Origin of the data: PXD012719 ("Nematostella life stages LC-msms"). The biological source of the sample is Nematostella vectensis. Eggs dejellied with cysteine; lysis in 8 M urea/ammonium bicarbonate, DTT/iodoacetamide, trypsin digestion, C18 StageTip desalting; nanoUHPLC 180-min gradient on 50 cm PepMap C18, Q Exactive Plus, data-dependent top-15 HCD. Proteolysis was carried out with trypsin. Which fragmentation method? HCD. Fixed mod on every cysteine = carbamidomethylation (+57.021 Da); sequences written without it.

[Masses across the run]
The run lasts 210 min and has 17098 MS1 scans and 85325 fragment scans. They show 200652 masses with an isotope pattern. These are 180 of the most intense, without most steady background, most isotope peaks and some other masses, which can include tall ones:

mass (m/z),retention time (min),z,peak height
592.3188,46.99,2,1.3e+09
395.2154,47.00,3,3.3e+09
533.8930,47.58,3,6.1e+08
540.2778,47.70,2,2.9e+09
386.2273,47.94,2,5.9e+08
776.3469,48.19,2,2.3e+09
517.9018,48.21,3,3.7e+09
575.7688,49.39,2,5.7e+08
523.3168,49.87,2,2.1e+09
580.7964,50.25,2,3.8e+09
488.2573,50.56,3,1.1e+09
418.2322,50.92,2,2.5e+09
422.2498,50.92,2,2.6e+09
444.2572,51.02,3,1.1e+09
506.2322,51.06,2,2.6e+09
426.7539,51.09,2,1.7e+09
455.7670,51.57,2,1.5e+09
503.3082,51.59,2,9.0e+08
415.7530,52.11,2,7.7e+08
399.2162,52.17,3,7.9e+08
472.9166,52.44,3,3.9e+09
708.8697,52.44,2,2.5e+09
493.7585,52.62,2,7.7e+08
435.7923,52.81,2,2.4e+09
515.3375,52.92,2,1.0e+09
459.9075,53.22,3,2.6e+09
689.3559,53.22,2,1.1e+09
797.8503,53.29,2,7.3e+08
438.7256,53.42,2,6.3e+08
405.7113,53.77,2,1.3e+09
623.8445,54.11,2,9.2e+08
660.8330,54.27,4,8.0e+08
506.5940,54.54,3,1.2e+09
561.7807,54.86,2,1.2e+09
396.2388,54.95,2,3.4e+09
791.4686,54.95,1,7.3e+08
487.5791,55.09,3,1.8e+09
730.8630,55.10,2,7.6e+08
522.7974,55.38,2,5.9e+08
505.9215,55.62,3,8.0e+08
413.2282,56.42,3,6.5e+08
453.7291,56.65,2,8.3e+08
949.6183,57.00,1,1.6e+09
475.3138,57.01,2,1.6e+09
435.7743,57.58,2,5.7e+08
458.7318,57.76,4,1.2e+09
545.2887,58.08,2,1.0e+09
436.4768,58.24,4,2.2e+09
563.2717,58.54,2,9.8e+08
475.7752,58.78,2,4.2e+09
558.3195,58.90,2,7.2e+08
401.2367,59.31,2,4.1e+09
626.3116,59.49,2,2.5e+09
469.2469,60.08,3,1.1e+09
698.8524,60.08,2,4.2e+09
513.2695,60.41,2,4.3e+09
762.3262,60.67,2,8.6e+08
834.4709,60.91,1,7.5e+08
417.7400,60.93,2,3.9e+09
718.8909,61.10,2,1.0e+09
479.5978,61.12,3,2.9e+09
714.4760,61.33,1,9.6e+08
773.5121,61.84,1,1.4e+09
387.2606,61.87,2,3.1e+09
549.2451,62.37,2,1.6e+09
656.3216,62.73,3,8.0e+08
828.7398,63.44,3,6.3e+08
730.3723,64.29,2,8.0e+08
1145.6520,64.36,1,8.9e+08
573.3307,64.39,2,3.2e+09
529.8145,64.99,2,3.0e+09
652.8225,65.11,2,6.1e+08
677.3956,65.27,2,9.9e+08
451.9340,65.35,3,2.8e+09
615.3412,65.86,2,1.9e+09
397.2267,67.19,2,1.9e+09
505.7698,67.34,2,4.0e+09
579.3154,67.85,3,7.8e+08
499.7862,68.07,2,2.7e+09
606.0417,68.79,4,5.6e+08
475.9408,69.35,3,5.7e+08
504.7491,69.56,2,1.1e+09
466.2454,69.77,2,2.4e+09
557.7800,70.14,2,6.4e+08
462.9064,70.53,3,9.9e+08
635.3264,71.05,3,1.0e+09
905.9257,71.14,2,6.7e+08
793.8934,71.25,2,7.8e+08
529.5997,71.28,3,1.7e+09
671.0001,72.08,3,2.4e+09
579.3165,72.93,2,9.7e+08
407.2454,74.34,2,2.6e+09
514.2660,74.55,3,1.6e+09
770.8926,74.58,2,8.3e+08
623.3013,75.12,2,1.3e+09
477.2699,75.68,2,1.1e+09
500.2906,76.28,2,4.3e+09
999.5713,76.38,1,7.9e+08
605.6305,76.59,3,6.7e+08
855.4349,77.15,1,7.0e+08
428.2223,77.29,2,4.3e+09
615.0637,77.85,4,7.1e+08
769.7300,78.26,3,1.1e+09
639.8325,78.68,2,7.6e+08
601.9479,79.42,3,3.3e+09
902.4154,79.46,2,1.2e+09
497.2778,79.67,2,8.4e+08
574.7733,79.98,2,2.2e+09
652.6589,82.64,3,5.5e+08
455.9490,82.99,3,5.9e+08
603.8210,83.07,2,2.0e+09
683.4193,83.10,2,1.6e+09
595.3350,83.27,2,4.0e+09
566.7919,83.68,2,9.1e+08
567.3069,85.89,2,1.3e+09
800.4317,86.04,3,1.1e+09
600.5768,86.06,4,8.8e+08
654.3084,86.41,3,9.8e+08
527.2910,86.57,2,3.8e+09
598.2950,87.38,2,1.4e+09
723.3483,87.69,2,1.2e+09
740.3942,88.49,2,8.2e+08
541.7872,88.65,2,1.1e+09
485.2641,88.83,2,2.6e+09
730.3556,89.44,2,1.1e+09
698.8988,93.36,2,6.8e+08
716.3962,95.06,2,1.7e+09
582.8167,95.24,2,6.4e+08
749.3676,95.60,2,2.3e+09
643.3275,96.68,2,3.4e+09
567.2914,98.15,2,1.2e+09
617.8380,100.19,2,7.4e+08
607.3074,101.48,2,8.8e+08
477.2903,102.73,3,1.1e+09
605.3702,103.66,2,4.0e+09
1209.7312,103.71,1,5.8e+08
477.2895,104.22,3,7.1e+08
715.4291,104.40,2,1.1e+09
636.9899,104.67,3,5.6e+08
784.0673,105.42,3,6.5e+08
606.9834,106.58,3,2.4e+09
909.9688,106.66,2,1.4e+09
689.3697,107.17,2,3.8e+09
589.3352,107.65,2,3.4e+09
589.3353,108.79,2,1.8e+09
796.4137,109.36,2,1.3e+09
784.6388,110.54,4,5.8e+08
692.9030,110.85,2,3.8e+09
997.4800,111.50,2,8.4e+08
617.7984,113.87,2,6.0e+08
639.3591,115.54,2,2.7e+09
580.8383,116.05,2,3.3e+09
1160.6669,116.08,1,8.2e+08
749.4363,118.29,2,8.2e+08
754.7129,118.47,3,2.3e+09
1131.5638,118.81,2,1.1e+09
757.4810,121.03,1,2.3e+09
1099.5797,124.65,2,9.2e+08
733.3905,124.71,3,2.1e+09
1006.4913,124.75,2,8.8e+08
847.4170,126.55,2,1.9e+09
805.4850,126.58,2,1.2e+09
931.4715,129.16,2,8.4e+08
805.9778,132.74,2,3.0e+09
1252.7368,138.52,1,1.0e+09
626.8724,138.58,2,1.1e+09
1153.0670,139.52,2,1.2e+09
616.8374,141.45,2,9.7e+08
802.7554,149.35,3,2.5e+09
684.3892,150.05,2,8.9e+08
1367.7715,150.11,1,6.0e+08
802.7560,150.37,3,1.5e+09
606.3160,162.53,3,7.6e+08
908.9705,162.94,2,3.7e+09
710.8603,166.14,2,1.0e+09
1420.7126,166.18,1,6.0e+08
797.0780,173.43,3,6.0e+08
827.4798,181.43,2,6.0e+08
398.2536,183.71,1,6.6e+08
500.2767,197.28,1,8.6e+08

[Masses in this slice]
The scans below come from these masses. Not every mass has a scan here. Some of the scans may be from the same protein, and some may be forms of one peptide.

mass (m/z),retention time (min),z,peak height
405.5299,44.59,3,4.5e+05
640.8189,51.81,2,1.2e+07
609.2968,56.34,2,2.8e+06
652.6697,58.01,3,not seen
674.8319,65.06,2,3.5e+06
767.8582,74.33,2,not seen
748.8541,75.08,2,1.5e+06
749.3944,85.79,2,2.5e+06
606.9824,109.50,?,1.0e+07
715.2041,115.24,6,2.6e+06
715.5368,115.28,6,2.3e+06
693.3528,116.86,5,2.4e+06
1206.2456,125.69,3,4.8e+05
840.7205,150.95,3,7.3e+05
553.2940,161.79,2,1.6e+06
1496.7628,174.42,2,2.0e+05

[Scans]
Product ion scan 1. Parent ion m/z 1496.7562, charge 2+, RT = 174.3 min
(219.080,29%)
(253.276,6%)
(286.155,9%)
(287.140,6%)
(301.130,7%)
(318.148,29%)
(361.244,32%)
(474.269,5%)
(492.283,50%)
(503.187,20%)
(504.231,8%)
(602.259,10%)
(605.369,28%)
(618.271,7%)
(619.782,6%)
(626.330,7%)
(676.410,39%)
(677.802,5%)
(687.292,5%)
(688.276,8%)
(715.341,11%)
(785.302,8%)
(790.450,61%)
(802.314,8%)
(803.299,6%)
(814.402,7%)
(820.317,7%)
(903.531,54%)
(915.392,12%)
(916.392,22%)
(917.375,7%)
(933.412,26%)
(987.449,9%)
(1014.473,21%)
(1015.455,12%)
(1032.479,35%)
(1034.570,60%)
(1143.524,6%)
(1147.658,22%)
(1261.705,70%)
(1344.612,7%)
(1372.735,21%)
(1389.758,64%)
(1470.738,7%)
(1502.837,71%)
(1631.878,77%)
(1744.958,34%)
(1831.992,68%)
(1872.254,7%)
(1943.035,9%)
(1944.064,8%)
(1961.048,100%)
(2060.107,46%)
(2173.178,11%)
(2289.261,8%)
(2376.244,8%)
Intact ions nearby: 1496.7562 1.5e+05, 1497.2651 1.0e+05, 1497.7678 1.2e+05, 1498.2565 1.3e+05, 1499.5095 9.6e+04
First choice: SMVWNSDLVESLELQNLMLNALMTIK, firm
Source protein: succinate dehydrogenase (NEMVEDRAFT_v1g113343, A7SCJ3)
Peak identities:
y3 361.244
y4 492.283
y5 605.369
y6 676.410
y7 790.450
y8 903.531
y9 1034.570
y10 1147.658
y11 1261.705
y12 1389.758
y13 1502.837
y14 1631.878
y15 1744.958
y16 1831.992
y17 1961.048
y18 2060.107
y19 2173.178
b2 219.080
b3 318.148
b4 504.231
b5 618.271
b7 820.317
b8 933.412
b9 1032.479
y4-H2O 474.269
y12-NH3 1372.735
y17-H2O 1943.035
b6-H2O 687.292
b6-NH3 688.276
b7-H2O 802.314
b7-NH3 803.299
b8-H2O 915.392
b8-NH3 916.392
b9-H2O 1014.473
b9-NH3 1015.455
b10-H2O 1143.524
b12-NH3 1344.612
int(VW) 286.155
int(WN) 301.130
int(WNSD) 503.187

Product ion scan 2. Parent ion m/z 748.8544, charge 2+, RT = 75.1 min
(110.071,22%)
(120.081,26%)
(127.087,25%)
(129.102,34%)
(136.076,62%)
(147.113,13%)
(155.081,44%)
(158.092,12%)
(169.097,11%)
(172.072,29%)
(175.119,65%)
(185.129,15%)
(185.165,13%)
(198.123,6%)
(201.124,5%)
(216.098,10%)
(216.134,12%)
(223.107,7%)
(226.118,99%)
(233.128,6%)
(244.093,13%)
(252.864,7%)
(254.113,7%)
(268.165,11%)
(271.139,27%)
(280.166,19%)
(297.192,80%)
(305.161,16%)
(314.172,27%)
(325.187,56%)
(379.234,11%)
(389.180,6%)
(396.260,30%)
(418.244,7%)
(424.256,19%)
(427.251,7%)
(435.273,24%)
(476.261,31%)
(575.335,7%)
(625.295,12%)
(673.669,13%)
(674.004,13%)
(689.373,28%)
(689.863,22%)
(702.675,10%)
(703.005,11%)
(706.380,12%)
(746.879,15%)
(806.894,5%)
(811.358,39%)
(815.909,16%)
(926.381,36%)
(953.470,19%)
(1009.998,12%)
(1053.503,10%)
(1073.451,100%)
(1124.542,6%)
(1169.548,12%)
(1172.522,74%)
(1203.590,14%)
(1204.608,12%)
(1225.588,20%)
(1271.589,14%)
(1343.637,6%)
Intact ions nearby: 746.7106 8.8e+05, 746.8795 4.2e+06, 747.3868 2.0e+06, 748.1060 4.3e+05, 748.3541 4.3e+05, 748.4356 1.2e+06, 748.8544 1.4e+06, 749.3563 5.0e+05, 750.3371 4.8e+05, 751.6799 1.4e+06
First choice: GPAVVFDGEESAYR, firm
Source protein: dihydroxy-acid dehydratase (NEMVEDRAFT_v1g239399, A7RMM9)
Peak identities:
y1 175.119
y5 625.295
y7 811.358
y8 926.381
y9 1073.451
y10 1172.522
y11 1271.589
b2 155.081
b3 226.118
b4 325.187
b5 424.256
y1-NH3 158.092
a2 127.087
a3 198.123
a4 297.192
a5 396.260
int(PA) 169.097
int(PAV) 268.165
Imm-F 120.081
Imm-Y 136.076

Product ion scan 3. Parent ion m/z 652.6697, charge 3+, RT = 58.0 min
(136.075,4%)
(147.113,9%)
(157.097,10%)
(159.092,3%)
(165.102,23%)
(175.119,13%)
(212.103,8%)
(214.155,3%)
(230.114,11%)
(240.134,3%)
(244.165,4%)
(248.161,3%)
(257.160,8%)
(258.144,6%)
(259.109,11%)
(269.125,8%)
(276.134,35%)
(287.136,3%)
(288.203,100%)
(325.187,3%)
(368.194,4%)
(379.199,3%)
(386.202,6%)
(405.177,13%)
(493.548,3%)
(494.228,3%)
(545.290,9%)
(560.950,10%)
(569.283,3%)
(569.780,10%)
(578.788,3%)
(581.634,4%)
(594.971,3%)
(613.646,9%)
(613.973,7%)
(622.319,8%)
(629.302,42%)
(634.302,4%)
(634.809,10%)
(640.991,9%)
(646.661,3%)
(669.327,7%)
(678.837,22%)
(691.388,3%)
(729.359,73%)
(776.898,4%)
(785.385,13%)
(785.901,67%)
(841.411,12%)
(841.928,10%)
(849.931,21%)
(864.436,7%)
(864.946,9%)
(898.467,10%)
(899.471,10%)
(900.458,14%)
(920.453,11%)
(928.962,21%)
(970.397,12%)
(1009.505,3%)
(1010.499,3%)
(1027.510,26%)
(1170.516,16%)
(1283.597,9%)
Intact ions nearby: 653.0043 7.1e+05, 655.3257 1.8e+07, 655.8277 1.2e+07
First choice: VGTQLTVPYRGDEHDIR, firm
Source protein: NADH dehydrogenase [ubiquinone] 1 alpha subcomplex subunit 9, mitochondrial (NEMVEDRAFT_v1g246453, A7SNV3)
Peak identities:
y1 175.119
y2 288.203
y5 669.327
y10 2+ 629.302
y11 2+ 678.837
y12 2+ 729.359
y13 2+ 785.901
y14 2+ 849.931
y15 2+ 900.458
y16 2+ 928.962
b2 157.097
b3 258.144
b4 386.202
y13-H2O 2+ 776.898
y14-NH3 2+ 841.411
y16-NH3 2+ 920.453
b3-H2O 240.134
b4-H2O 368.194
precursor-H2O 3+ 646.661
int(TQ-H2O) 212.103
int(TQ) 230.114
int(GTQ-H2O) 269.125
int(GTQ) 287.136
Imm-Y 136.075

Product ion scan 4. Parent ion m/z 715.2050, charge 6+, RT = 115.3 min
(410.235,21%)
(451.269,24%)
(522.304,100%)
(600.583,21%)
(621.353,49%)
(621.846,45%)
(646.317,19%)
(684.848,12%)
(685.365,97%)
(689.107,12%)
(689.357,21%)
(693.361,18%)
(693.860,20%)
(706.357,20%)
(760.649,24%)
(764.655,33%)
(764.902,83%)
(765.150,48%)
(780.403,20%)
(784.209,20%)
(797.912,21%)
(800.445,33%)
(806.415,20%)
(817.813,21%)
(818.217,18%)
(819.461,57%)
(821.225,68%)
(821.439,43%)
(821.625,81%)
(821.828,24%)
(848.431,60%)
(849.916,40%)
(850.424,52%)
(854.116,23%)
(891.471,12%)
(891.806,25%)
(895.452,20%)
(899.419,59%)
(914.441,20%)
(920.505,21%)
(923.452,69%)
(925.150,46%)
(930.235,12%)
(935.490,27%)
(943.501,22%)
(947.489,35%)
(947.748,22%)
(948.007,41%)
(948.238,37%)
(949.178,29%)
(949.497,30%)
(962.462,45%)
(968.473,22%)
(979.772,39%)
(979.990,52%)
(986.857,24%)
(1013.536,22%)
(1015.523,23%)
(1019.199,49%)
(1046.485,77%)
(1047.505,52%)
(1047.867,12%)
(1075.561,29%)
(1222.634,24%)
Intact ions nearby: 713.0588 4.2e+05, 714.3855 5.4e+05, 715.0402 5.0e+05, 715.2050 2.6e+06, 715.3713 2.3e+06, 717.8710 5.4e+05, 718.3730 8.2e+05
First choice: ALGEQAVREEFPNATILRPGTVFGHEDKFLNYYAYLR picked at isotope +1, good
Source protein: NADH dehydrogenase [ubiquinone] 1 alpha subcomplex subunit 9, mitochondrial (NEMVEDRAFT_v1g246453, A7SNV3)
Peak identities:
y3 451.269
y4 522.304
y5 685.365
y6 848.431
y7 962.462
y8 1075.561
y9 1222.634
y12 2+ 797.912
y15 2+ 968.473
y22 3+ 891.471
y23 3+ 925.150
y25 3+ 986.857
y26 3+ 1019.199
y22 3+ M+1 891.806

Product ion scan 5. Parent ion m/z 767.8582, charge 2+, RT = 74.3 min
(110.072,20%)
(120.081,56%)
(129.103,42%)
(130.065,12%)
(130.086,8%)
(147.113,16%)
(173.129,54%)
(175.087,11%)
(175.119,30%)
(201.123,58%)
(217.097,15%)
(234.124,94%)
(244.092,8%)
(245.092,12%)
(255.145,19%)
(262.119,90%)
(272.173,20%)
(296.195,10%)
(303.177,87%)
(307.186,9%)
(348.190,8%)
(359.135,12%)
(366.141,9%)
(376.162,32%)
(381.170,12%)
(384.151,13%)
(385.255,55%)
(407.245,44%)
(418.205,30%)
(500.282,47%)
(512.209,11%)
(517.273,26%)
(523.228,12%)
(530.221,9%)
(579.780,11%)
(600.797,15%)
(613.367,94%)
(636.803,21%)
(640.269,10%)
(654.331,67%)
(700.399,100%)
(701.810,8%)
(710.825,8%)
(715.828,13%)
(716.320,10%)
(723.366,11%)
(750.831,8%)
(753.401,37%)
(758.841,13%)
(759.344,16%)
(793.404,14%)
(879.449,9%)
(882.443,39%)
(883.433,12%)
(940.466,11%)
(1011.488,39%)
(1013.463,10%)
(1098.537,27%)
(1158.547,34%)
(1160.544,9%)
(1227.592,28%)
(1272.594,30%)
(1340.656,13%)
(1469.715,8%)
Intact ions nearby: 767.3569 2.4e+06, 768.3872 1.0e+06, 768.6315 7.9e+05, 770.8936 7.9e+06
First choice: NFNFEEVHVDGAR picked at isotope +1, firm
Source protein: NADH dehydrogenase [ubiquinone] 1 alpha subcomplex subunit 9, mitochondrial (NEMVEDRAFT_v1g246453, A7SNV3)
Peak identities:
y1 175.119
y3 303.177
y4 418.205
y5 517.273
y6 654.331
y7 753.401
y8 882.443
y9 1011.488
y10 1158.547
y10 2+ 579.780
y11 1272.594
y11 2+ 636.803
b2 262.119
b3 376.162
b4 523.228
b2-NH3 245.092
b3-NH3 359.135
a2 234.124
precursor-NH3 2+ 758.841
int(DGA) 244.092
Imm-H 110.072
Imm-F 120.081
precursor-NH3 2+ M+1 759.344

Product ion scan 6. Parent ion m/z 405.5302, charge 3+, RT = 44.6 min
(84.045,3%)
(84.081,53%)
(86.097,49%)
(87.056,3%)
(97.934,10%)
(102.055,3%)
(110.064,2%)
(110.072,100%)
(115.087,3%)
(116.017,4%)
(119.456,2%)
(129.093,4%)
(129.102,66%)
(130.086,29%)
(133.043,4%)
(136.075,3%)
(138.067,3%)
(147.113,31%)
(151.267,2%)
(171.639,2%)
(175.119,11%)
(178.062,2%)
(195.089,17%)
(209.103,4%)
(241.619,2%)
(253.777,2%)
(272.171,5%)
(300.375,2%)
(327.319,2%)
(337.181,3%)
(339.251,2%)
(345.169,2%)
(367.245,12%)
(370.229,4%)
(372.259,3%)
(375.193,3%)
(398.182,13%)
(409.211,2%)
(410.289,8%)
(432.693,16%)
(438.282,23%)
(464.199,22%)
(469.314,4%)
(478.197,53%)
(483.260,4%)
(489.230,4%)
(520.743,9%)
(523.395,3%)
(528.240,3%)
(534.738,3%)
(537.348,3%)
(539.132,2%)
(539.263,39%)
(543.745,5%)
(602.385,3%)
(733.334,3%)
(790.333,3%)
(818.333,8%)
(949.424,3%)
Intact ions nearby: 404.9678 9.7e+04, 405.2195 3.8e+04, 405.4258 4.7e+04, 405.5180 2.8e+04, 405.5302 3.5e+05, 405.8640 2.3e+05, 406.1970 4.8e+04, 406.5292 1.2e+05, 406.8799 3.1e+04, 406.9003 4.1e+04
First choice: HGMRPSECLK, good
Source protein: Cytochrome c oxidase assembly factor 5 (NEMVEDRAFT_v1g191169, A7SLS1)
Peak identities:
y1 147.113
y9 2+ 539.263
b2 195.089
b4 2+ 241.619
b7 2+ 398.182
b8 2+ 478.197
b9 2+ 534.738
y1-H2O 129.102
y1-NH3 130.086
int(GMR) 345.169
Imm-E-H2O 84.045
Imm-K-NH3 84.081
Imm-L/I 86.097
Imm-E 102.055
Imm-H 110.072
Imm-C(cam) 133.043

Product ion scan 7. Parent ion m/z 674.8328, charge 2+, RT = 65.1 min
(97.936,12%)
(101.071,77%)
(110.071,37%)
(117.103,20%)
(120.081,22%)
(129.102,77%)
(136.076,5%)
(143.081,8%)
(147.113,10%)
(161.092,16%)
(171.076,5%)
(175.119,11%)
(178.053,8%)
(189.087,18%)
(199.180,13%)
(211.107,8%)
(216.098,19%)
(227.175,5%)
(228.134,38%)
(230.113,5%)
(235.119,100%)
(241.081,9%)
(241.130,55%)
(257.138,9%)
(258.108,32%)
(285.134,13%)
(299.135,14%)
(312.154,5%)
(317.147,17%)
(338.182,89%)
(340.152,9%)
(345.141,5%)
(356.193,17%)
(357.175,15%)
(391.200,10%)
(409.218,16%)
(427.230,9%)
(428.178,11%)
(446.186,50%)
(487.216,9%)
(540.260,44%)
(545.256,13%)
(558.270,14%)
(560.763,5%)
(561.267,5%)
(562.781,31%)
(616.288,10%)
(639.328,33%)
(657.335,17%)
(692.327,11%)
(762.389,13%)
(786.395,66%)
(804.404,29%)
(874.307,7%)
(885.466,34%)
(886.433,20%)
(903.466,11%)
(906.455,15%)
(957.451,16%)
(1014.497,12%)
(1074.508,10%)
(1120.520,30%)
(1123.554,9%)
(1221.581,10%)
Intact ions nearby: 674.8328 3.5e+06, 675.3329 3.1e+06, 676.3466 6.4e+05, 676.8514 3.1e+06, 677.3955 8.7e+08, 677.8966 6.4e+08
First choice: VQYAFFECKR picked at isotope +1, tentative
Source protein: Cytochrome c oxidase assembly factor 5 (NEMVEDRAFT_v1g191169, A7SLS1), if the peptide is right
Peak identities:
y1 175.119
y6 886.433
y7 957.451
y8 1120.520
y8 2+ 560.763
b2 228.134
b3 391.200
y9-NH3 2+ 616.288
b2-NH3 211.107
Imm-Q 101.071
Imm-F 120.081
Imm-Y 136.076
y8 2+ M+1 561.267

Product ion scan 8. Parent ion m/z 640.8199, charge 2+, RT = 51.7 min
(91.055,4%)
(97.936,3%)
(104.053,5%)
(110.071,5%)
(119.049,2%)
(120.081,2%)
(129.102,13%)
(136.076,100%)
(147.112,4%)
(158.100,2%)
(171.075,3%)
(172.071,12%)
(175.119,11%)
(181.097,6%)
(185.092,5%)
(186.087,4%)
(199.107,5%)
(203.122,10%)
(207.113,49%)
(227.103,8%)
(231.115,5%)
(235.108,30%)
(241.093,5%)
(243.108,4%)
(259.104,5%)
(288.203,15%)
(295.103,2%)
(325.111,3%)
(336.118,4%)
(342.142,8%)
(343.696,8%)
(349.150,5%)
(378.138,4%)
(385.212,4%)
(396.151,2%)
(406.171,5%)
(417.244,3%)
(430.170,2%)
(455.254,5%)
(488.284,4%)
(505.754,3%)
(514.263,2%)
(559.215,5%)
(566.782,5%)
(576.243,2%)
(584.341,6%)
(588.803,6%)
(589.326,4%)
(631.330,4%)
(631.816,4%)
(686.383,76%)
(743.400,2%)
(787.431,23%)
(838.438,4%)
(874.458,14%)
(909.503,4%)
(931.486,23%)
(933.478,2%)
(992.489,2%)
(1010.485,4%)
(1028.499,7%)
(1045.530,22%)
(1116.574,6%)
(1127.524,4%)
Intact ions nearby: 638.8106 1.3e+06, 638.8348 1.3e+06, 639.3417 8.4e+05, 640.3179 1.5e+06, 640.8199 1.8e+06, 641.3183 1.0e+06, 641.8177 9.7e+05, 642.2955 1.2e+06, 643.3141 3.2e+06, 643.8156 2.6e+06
First choice: YANGSTPTAELR picked at isotope +1, firm
Source protein: succinate dehydrogenase (NEMVEDRAFT_v1g113343, A7SCJ3)
Peak identities:
y1 175.119
y2 288.203
y3 417.244
y4 488.284
y5 589.326
y6 686.383
y6 2+ 343.696
y7 787.431
y8 874.458
y9 931.486
y10 1045.530
y11 1116.574
b2 235.108
b3 349.150
b4 406.171
y7-H2O 2+ 385.212
y10-NH3 1028.499
y10-H2O 2+ 514.263
b6-H2O 576.243
a2 207.113
int(NG) 172.071
int(TP-H2O) 181.097
int(AN) 186.087
int(TP) 199.107
int(NGS-H2O) 241.093
int(ANG) 243.108
int(NGS) 259.104
Imm-Y 136.076

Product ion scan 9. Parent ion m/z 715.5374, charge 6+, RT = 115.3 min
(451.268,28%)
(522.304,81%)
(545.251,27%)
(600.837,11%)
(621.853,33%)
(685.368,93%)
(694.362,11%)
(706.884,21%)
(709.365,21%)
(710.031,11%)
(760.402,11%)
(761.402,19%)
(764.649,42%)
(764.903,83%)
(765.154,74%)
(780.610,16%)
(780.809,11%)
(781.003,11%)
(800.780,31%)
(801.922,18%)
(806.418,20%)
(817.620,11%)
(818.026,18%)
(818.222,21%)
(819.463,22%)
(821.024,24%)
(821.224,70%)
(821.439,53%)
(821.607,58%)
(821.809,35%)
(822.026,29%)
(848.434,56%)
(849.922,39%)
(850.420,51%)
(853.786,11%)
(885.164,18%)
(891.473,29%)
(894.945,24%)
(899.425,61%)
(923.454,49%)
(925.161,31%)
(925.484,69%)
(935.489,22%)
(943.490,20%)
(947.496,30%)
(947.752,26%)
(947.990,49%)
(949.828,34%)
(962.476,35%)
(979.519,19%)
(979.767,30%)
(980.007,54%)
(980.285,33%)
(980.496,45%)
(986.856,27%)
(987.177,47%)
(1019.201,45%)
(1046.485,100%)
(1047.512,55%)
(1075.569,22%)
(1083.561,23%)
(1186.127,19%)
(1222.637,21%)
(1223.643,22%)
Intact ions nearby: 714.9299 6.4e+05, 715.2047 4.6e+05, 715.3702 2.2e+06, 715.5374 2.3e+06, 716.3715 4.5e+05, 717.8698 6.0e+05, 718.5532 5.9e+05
First choice: ALGEQAVREEFPNATILRPGTVFGHEDKFLNYYAYLR picked at isotope +3, fair or ALGEQAVREEFPN(deam)ATILRPGTVFGHEDKFLNYYAYLR picked at isotope +2, speculative
A deamidated peptide is hard to tell from a heavier isotope of the unmodified one.
Source protein: NADH dehydrogenase [ubiquinone] 1 alpha subcomplex subunit 9, mitochondrial (NEMVEDRAFT_v1g246453, A7SNV3)
Peak identities (first sequence):
y3 451.268
y4 522.304
y5 685.368
y6 848.434
y7 962.476
y8 1075.569
y9 1222.637
y14 2+ 894.945
y20 2+ 1223.643
y21 3+ 853.786
y22 3+ 891.473
y23 3+ 925.161
y25 3+ 986.856
y26 3+ 1019.201
b10 1083.561

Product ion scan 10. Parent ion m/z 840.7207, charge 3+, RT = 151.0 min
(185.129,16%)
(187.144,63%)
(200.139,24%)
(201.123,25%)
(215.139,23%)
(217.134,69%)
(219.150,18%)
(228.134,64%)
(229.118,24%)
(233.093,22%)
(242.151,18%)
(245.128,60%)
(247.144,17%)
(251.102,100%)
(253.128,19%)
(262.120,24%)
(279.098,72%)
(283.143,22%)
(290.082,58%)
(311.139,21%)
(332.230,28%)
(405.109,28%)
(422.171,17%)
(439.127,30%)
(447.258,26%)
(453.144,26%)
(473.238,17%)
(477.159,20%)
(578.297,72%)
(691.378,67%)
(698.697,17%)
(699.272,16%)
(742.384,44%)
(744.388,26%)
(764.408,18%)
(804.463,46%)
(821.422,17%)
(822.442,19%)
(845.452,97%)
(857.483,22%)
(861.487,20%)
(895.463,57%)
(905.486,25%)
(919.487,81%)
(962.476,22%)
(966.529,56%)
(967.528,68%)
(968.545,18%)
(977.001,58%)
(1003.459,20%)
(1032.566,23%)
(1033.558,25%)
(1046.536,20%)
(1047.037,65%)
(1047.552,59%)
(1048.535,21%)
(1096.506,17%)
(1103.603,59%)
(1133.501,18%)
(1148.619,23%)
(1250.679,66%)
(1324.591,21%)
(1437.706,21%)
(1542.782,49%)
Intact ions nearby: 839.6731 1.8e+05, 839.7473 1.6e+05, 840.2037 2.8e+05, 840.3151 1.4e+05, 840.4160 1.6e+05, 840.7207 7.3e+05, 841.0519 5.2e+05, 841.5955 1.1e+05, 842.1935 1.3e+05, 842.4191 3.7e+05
First choice: YDCEYFVEYFALDLLMDKGK picked at isotope +1, firm
Source protein: succinate dehydrogenase (NEMVEDRAFT_v1g113343, A7SCJ3)
Peak identities:
y3 332.230
y4 447.258
y5 578.297
y6 691.378
y7 804.463
y8 919.487
y9 1032.566
y10 1103.603
y11 1250.679
y13 1542.782
y14 2+ 821.422
b2 279.098
b3 439.127
a2 251.102
int(DCE) 405.109
int(CEY) 453.144

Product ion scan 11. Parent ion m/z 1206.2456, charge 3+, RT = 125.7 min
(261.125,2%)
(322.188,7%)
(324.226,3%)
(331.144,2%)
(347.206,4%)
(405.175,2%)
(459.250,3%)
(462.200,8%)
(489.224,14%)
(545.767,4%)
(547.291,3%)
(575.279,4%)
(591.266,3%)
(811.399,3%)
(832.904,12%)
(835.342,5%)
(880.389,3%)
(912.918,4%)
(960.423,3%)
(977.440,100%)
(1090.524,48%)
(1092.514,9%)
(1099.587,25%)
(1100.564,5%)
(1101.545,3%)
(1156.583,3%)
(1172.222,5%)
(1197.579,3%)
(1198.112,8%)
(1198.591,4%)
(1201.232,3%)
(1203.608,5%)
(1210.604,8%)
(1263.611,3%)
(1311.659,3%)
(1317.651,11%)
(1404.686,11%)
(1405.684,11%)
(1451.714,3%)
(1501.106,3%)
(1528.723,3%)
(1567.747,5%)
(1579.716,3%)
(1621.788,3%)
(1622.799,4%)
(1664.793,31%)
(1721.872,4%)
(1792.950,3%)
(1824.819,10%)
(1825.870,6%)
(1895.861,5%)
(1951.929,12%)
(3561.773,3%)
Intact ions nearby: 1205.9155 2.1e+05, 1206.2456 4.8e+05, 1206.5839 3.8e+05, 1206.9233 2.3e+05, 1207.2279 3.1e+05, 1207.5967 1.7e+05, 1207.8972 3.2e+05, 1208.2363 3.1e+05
First choice: AVGFTDEDFSKPIITVACPYSNILPCNFHFR picked at isotope +1, firm
Source protein: dihydroxy-acid dehydratase (NEMVEDRAFT_v1g239399, A7RMM9)
Peak identities:
y2 322.188
y3 459.250
y6 880.389
y7 977.440
y7 2+ 489.224
y8 1090.524
y8 2+ 545.767
y9 1203.608
y10 1317.651
y11 1404.686
y12 1567.747
y13 1664.793
y13 2+ 832.904
y14 1824.819
y14 2+ 912.918
y15 1895.861
b8 835.342
b15 1621.788
b15 2+ 811.399
b18 1951.929
b23 2+ 1263.611
y7-NH3 960.423
b24-NH3 2+ 1311.659
int(PY) 261.125
int(PII) 324.226
int(VAC) 331.144
int(PYSN) 462.200
int(PYSNI) 575.279
y11 M+1 1405.684
b15 M+1 1622.799

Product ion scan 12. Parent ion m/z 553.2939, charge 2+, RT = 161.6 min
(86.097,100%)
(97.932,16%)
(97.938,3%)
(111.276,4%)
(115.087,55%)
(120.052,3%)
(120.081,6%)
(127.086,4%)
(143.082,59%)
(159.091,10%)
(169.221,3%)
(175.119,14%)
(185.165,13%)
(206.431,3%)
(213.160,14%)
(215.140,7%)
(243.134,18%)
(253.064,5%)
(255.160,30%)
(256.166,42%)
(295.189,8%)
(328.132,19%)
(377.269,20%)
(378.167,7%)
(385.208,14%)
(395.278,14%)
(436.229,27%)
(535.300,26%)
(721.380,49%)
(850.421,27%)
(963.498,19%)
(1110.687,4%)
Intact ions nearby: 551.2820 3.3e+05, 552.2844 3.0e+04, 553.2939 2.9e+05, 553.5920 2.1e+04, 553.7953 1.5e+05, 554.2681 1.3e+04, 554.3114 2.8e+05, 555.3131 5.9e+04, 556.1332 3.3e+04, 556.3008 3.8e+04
First choice: not identified

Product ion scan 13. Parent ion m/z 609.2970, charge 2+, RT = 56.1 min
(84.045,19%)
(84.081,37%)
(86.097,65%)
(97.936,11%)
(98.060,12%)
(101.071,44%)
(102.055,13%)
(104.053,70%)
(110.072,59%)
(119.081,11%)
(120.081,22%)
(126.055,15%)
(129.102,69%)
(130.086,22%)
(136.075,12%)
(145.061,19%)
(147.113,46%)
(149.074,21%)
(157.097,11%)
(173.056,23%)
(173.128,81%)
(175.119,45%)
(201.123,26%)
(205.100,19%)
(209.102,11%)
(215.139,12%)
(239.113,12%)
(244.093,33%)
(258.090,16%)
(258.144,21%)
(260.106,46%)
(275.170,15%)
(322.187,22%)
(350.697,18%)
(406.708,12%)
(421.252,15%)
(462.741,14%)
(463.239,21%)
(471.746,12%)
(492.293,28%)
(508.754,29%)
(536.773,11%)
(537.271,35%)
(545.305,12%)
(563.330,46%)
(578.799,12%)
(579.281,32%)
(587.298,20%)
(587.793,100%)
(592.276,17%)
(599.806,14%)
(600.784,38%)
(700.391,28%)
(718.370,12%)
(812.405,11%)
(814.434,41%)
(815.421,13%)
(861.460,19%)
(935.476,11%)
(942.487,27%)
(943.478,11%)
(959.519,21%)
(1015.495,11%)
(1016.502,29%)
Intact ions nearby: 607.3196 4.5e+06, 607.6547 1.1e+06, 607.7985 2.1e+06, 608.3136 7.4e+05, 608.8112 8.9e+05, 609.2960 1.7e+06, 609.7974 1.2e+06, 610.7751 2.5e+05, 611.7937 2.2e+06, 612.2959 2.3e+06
First choice: (carb)-TMQNHAAVFR, good
Source protein: succinate dehydrogenase (NEMVEDRAFT_v1g113343, A7SCJ3)
Peak identities:
y1 175.119
y2 322.187
y3 421.252
y4 492.293
y5 563.330
y6 700.391
y6 2+ 350.697
y7 814.434
y8 942.487
y8 2+ 471.746
y9 2+ 537.271
b1 145.061
y8-NH3 2+ 463.239
b2-H2O 258.090
precursor-NH3 2+ 600.784
Imm-Q-NH3 84.045
Imm-Q 101.071
Imm-M 104.053
Imm-H 110.072
Imm-F 120.081

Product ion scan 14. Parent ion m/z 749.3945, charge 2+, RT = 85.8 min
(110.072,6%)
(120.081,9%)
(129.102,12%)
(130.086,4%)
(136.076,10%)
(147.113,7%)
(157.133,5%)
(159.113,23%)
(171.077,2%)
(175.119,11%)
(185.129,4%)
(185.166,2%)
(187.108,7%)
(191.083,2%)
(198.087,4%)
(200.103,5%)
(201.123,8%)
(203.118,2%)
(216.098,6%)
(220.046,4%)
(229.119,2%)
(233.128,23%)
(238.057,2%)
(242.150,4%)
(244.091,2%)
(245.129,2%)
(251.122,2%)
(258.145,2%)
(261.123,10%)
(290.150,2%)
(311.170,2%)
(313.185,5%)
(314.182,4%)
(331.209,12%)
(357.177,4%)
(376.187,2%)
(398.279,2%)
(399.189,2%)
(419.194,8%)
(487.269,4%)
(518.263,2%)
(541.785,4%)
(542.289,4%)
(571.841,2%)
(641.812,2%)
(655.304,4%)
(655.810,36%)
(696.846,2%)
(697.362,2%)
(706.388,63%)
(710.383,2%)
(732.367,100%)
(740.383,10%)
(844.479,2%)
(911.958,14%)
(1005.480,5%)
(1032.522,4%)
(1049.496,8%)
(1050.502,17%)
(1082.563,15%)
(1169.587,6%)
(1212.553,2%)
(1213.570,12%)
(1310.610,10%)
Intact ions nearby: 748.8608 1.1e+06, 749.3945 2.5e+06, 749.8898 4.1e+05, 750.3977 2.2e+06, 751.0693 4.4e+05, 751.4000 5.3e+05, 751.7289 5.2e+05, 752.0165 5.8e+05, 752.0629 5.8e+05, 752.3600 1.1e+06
First choice: QSLSPFQTAYISR, good
Source protein: Conserved oligomeric Golgi complex subunit 5 helical domain-containing protein (NEMVEDRAFT_v1g98402, A7RYX8)
Peak identities:
y1 175.119
y6 710.383
y9 1082.563
y9 2+ 541.785
y10 1169.587
b2 216.098
b2-H2O 198.087
b3-H2O 311.170
b4-NH3 399.189
precursor-H2O 2+ 740.383
Imm-F 120.081
Imm-Y 136.076
y9 2+ M+1 542.289

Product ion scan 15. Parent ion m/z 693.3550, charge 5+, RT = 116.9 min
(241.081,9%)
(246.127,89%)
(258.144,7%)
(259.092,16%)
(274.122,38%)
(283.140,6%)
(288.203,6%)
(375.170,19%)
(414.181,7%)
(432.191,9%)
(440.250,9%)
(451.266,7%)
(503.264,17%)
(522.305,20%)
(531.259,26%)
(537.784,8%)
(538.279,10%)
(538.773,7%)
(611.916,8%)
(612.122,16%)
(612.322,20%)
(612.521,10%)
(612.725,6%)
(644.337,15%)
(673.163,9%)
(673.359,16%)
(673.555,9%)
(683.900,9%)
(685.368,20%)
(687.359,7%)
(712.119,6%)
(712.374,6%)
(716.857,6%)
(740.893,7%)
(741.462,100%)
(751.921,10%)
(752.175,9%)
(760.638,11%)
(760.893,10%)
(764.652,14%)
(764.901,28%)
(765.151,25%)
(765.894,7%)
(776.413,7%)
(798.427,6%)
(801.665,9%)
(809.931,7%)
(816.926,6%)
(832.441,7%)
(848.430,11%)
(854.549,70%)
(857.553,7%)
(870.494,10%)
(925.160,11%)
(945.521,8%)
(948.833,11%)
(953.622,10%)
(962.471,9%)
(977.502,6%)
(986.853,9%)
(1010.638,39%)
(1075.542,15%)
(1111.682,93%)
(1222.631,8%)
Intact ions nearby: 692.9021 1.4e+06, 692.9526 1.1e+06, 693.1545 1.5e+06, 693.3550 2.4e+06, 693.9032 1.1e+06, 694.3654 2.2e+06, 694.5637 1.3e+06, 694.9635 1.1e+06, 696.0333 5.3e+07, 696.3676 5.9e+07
First choice: EEFPNATILRPGTVFGHEDKFLNYYAYLR picked at isotope +2, good
Source protein: NADH dehydrogenase [ubiquinone] 1 alpha subcomplex subunit 9, mitochondrial (NEMVEDRAFT_v1g246453, A7SNV3)
Peak identities:
y2 288.203
y3 451.266
y4 522.305
y5 685.368
y6 848.430
y7 962.471
y8 2+ 538.279
y9 1222.631
y23 3+ 925.160
y24 3+ 948.833
y25 3+ 986.853
b2 259.092
b2-H2O 241.081

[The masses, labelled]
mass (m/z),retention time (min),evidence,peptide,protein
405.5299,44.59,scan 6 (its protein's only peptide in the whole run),HGMRPSECLK,Cytochrome c oxidase assembly factor 5 (A7SLS1) (rests on one peptide)
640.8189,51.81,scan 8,YANGSTPTAELR picked at isotope +1,succinate dehydrogenase (A7SCJ3)
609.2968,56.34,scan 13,(carb)-TMQNHAAVFR,succinate dehydrogenase (A7SCJ3)
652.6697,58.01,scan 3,VGTQLTVPYRGDEHDIR,"NADH dehydrogenase [ubiquinone] 1 alpha subcomplex subunit 9, mitochondrial (A7SNV3)"
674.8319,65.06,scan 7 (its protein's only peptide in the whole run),VQYAFFECKR picked at isotope +1 (only a guess),"Cytochrome c oxidase assembly factor 5 (A7SLS1), if the peptide is right (rests on one peptide)"
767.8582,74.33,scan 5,NFNFEEVHVDGAR picked at isotope +1,"NADH dehydrogenase [ubiquinone] 1 alpha subcomplex subunit 9, mitochondrial (A7SNV3)"
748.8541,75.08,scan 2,GPAVVFDGEESAYR,dihydroxy-acid dehydratase (A7RMM9)
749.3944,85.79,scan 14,QSLSPFQTAYISR,Conserved oligomeric Golgi complex subunit 5 helical domain-containing protein (A7RYX8)
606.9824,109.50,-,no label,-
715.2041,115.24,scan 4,ALGEQAVREEFPNATILRPGTVFGHEDKFLNYYAYLR picked at isotope +1,"NADH dehydrogenase [ubiquinone] 1 alpha subcomplex subunit 9, mitochondrial (A7SNV3)"
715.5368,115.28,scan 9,ALGEQAVREEFPNATILRPGTVFGHEDKFLNYYAYLR picked at isotope +3 (uncertain),"NADH dehydrogenase [ubiquinone] 1 alpha subcomplex subunit 9, mitochondrial (A7SNV3)"
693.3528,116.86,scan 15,EEFPNATILRPGTVFGHEDKFLNYYAYLR picked at isotope +2,"NADH dehydrogenase [ubiquinone] 1 alpha subcomplex subunit 9, mitochondrial (A7SNV3)"
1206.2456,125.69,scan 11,AVGFTDEDFSKPIITVACPYSNILPCNFHFR picked at isotope +1,dihydroxy-acid dehydratase (A7RMM9)
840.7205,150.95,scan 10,YDCEYFVEYFALDLLMDKGK picked at isotope +1,succinate dehydrogenase (A7SCJ3)
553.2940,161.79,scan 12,no label,-
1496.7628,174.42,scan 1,SMVWNSDLVESLELQNLMLNALMTIK,succinate dehydrogenase (A7SCJ3)

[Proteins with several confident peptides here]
- Scans 1, 8, 10 and 13: 4 peptides of succinate dehydrogenase (NEMVEDRAFT_v1g113343, A7SCJ3). These scans cover residues 185-204, 482-493, 499-508 and 536-561 of its 645 residues.
- Scans 2 and 11: 2 peptides of dihydroxy-acid dehydratase (NEMVEDRAFT_v1g239399, A7RMM9). These scans cover residues 16-46 and 407-420 of its 557 residues.
- Scans 3, 4, 5, 9 and 15: 4 peptides of NADH dehydrogenase [ubiquinone] 1 alpha subcomplex subunit 9, mitochondrial (NEMVEDRAFT_v1g246453, A7SNV3). These scans cover residues 68-84, 130-142 and 177-213 of its 372 residues.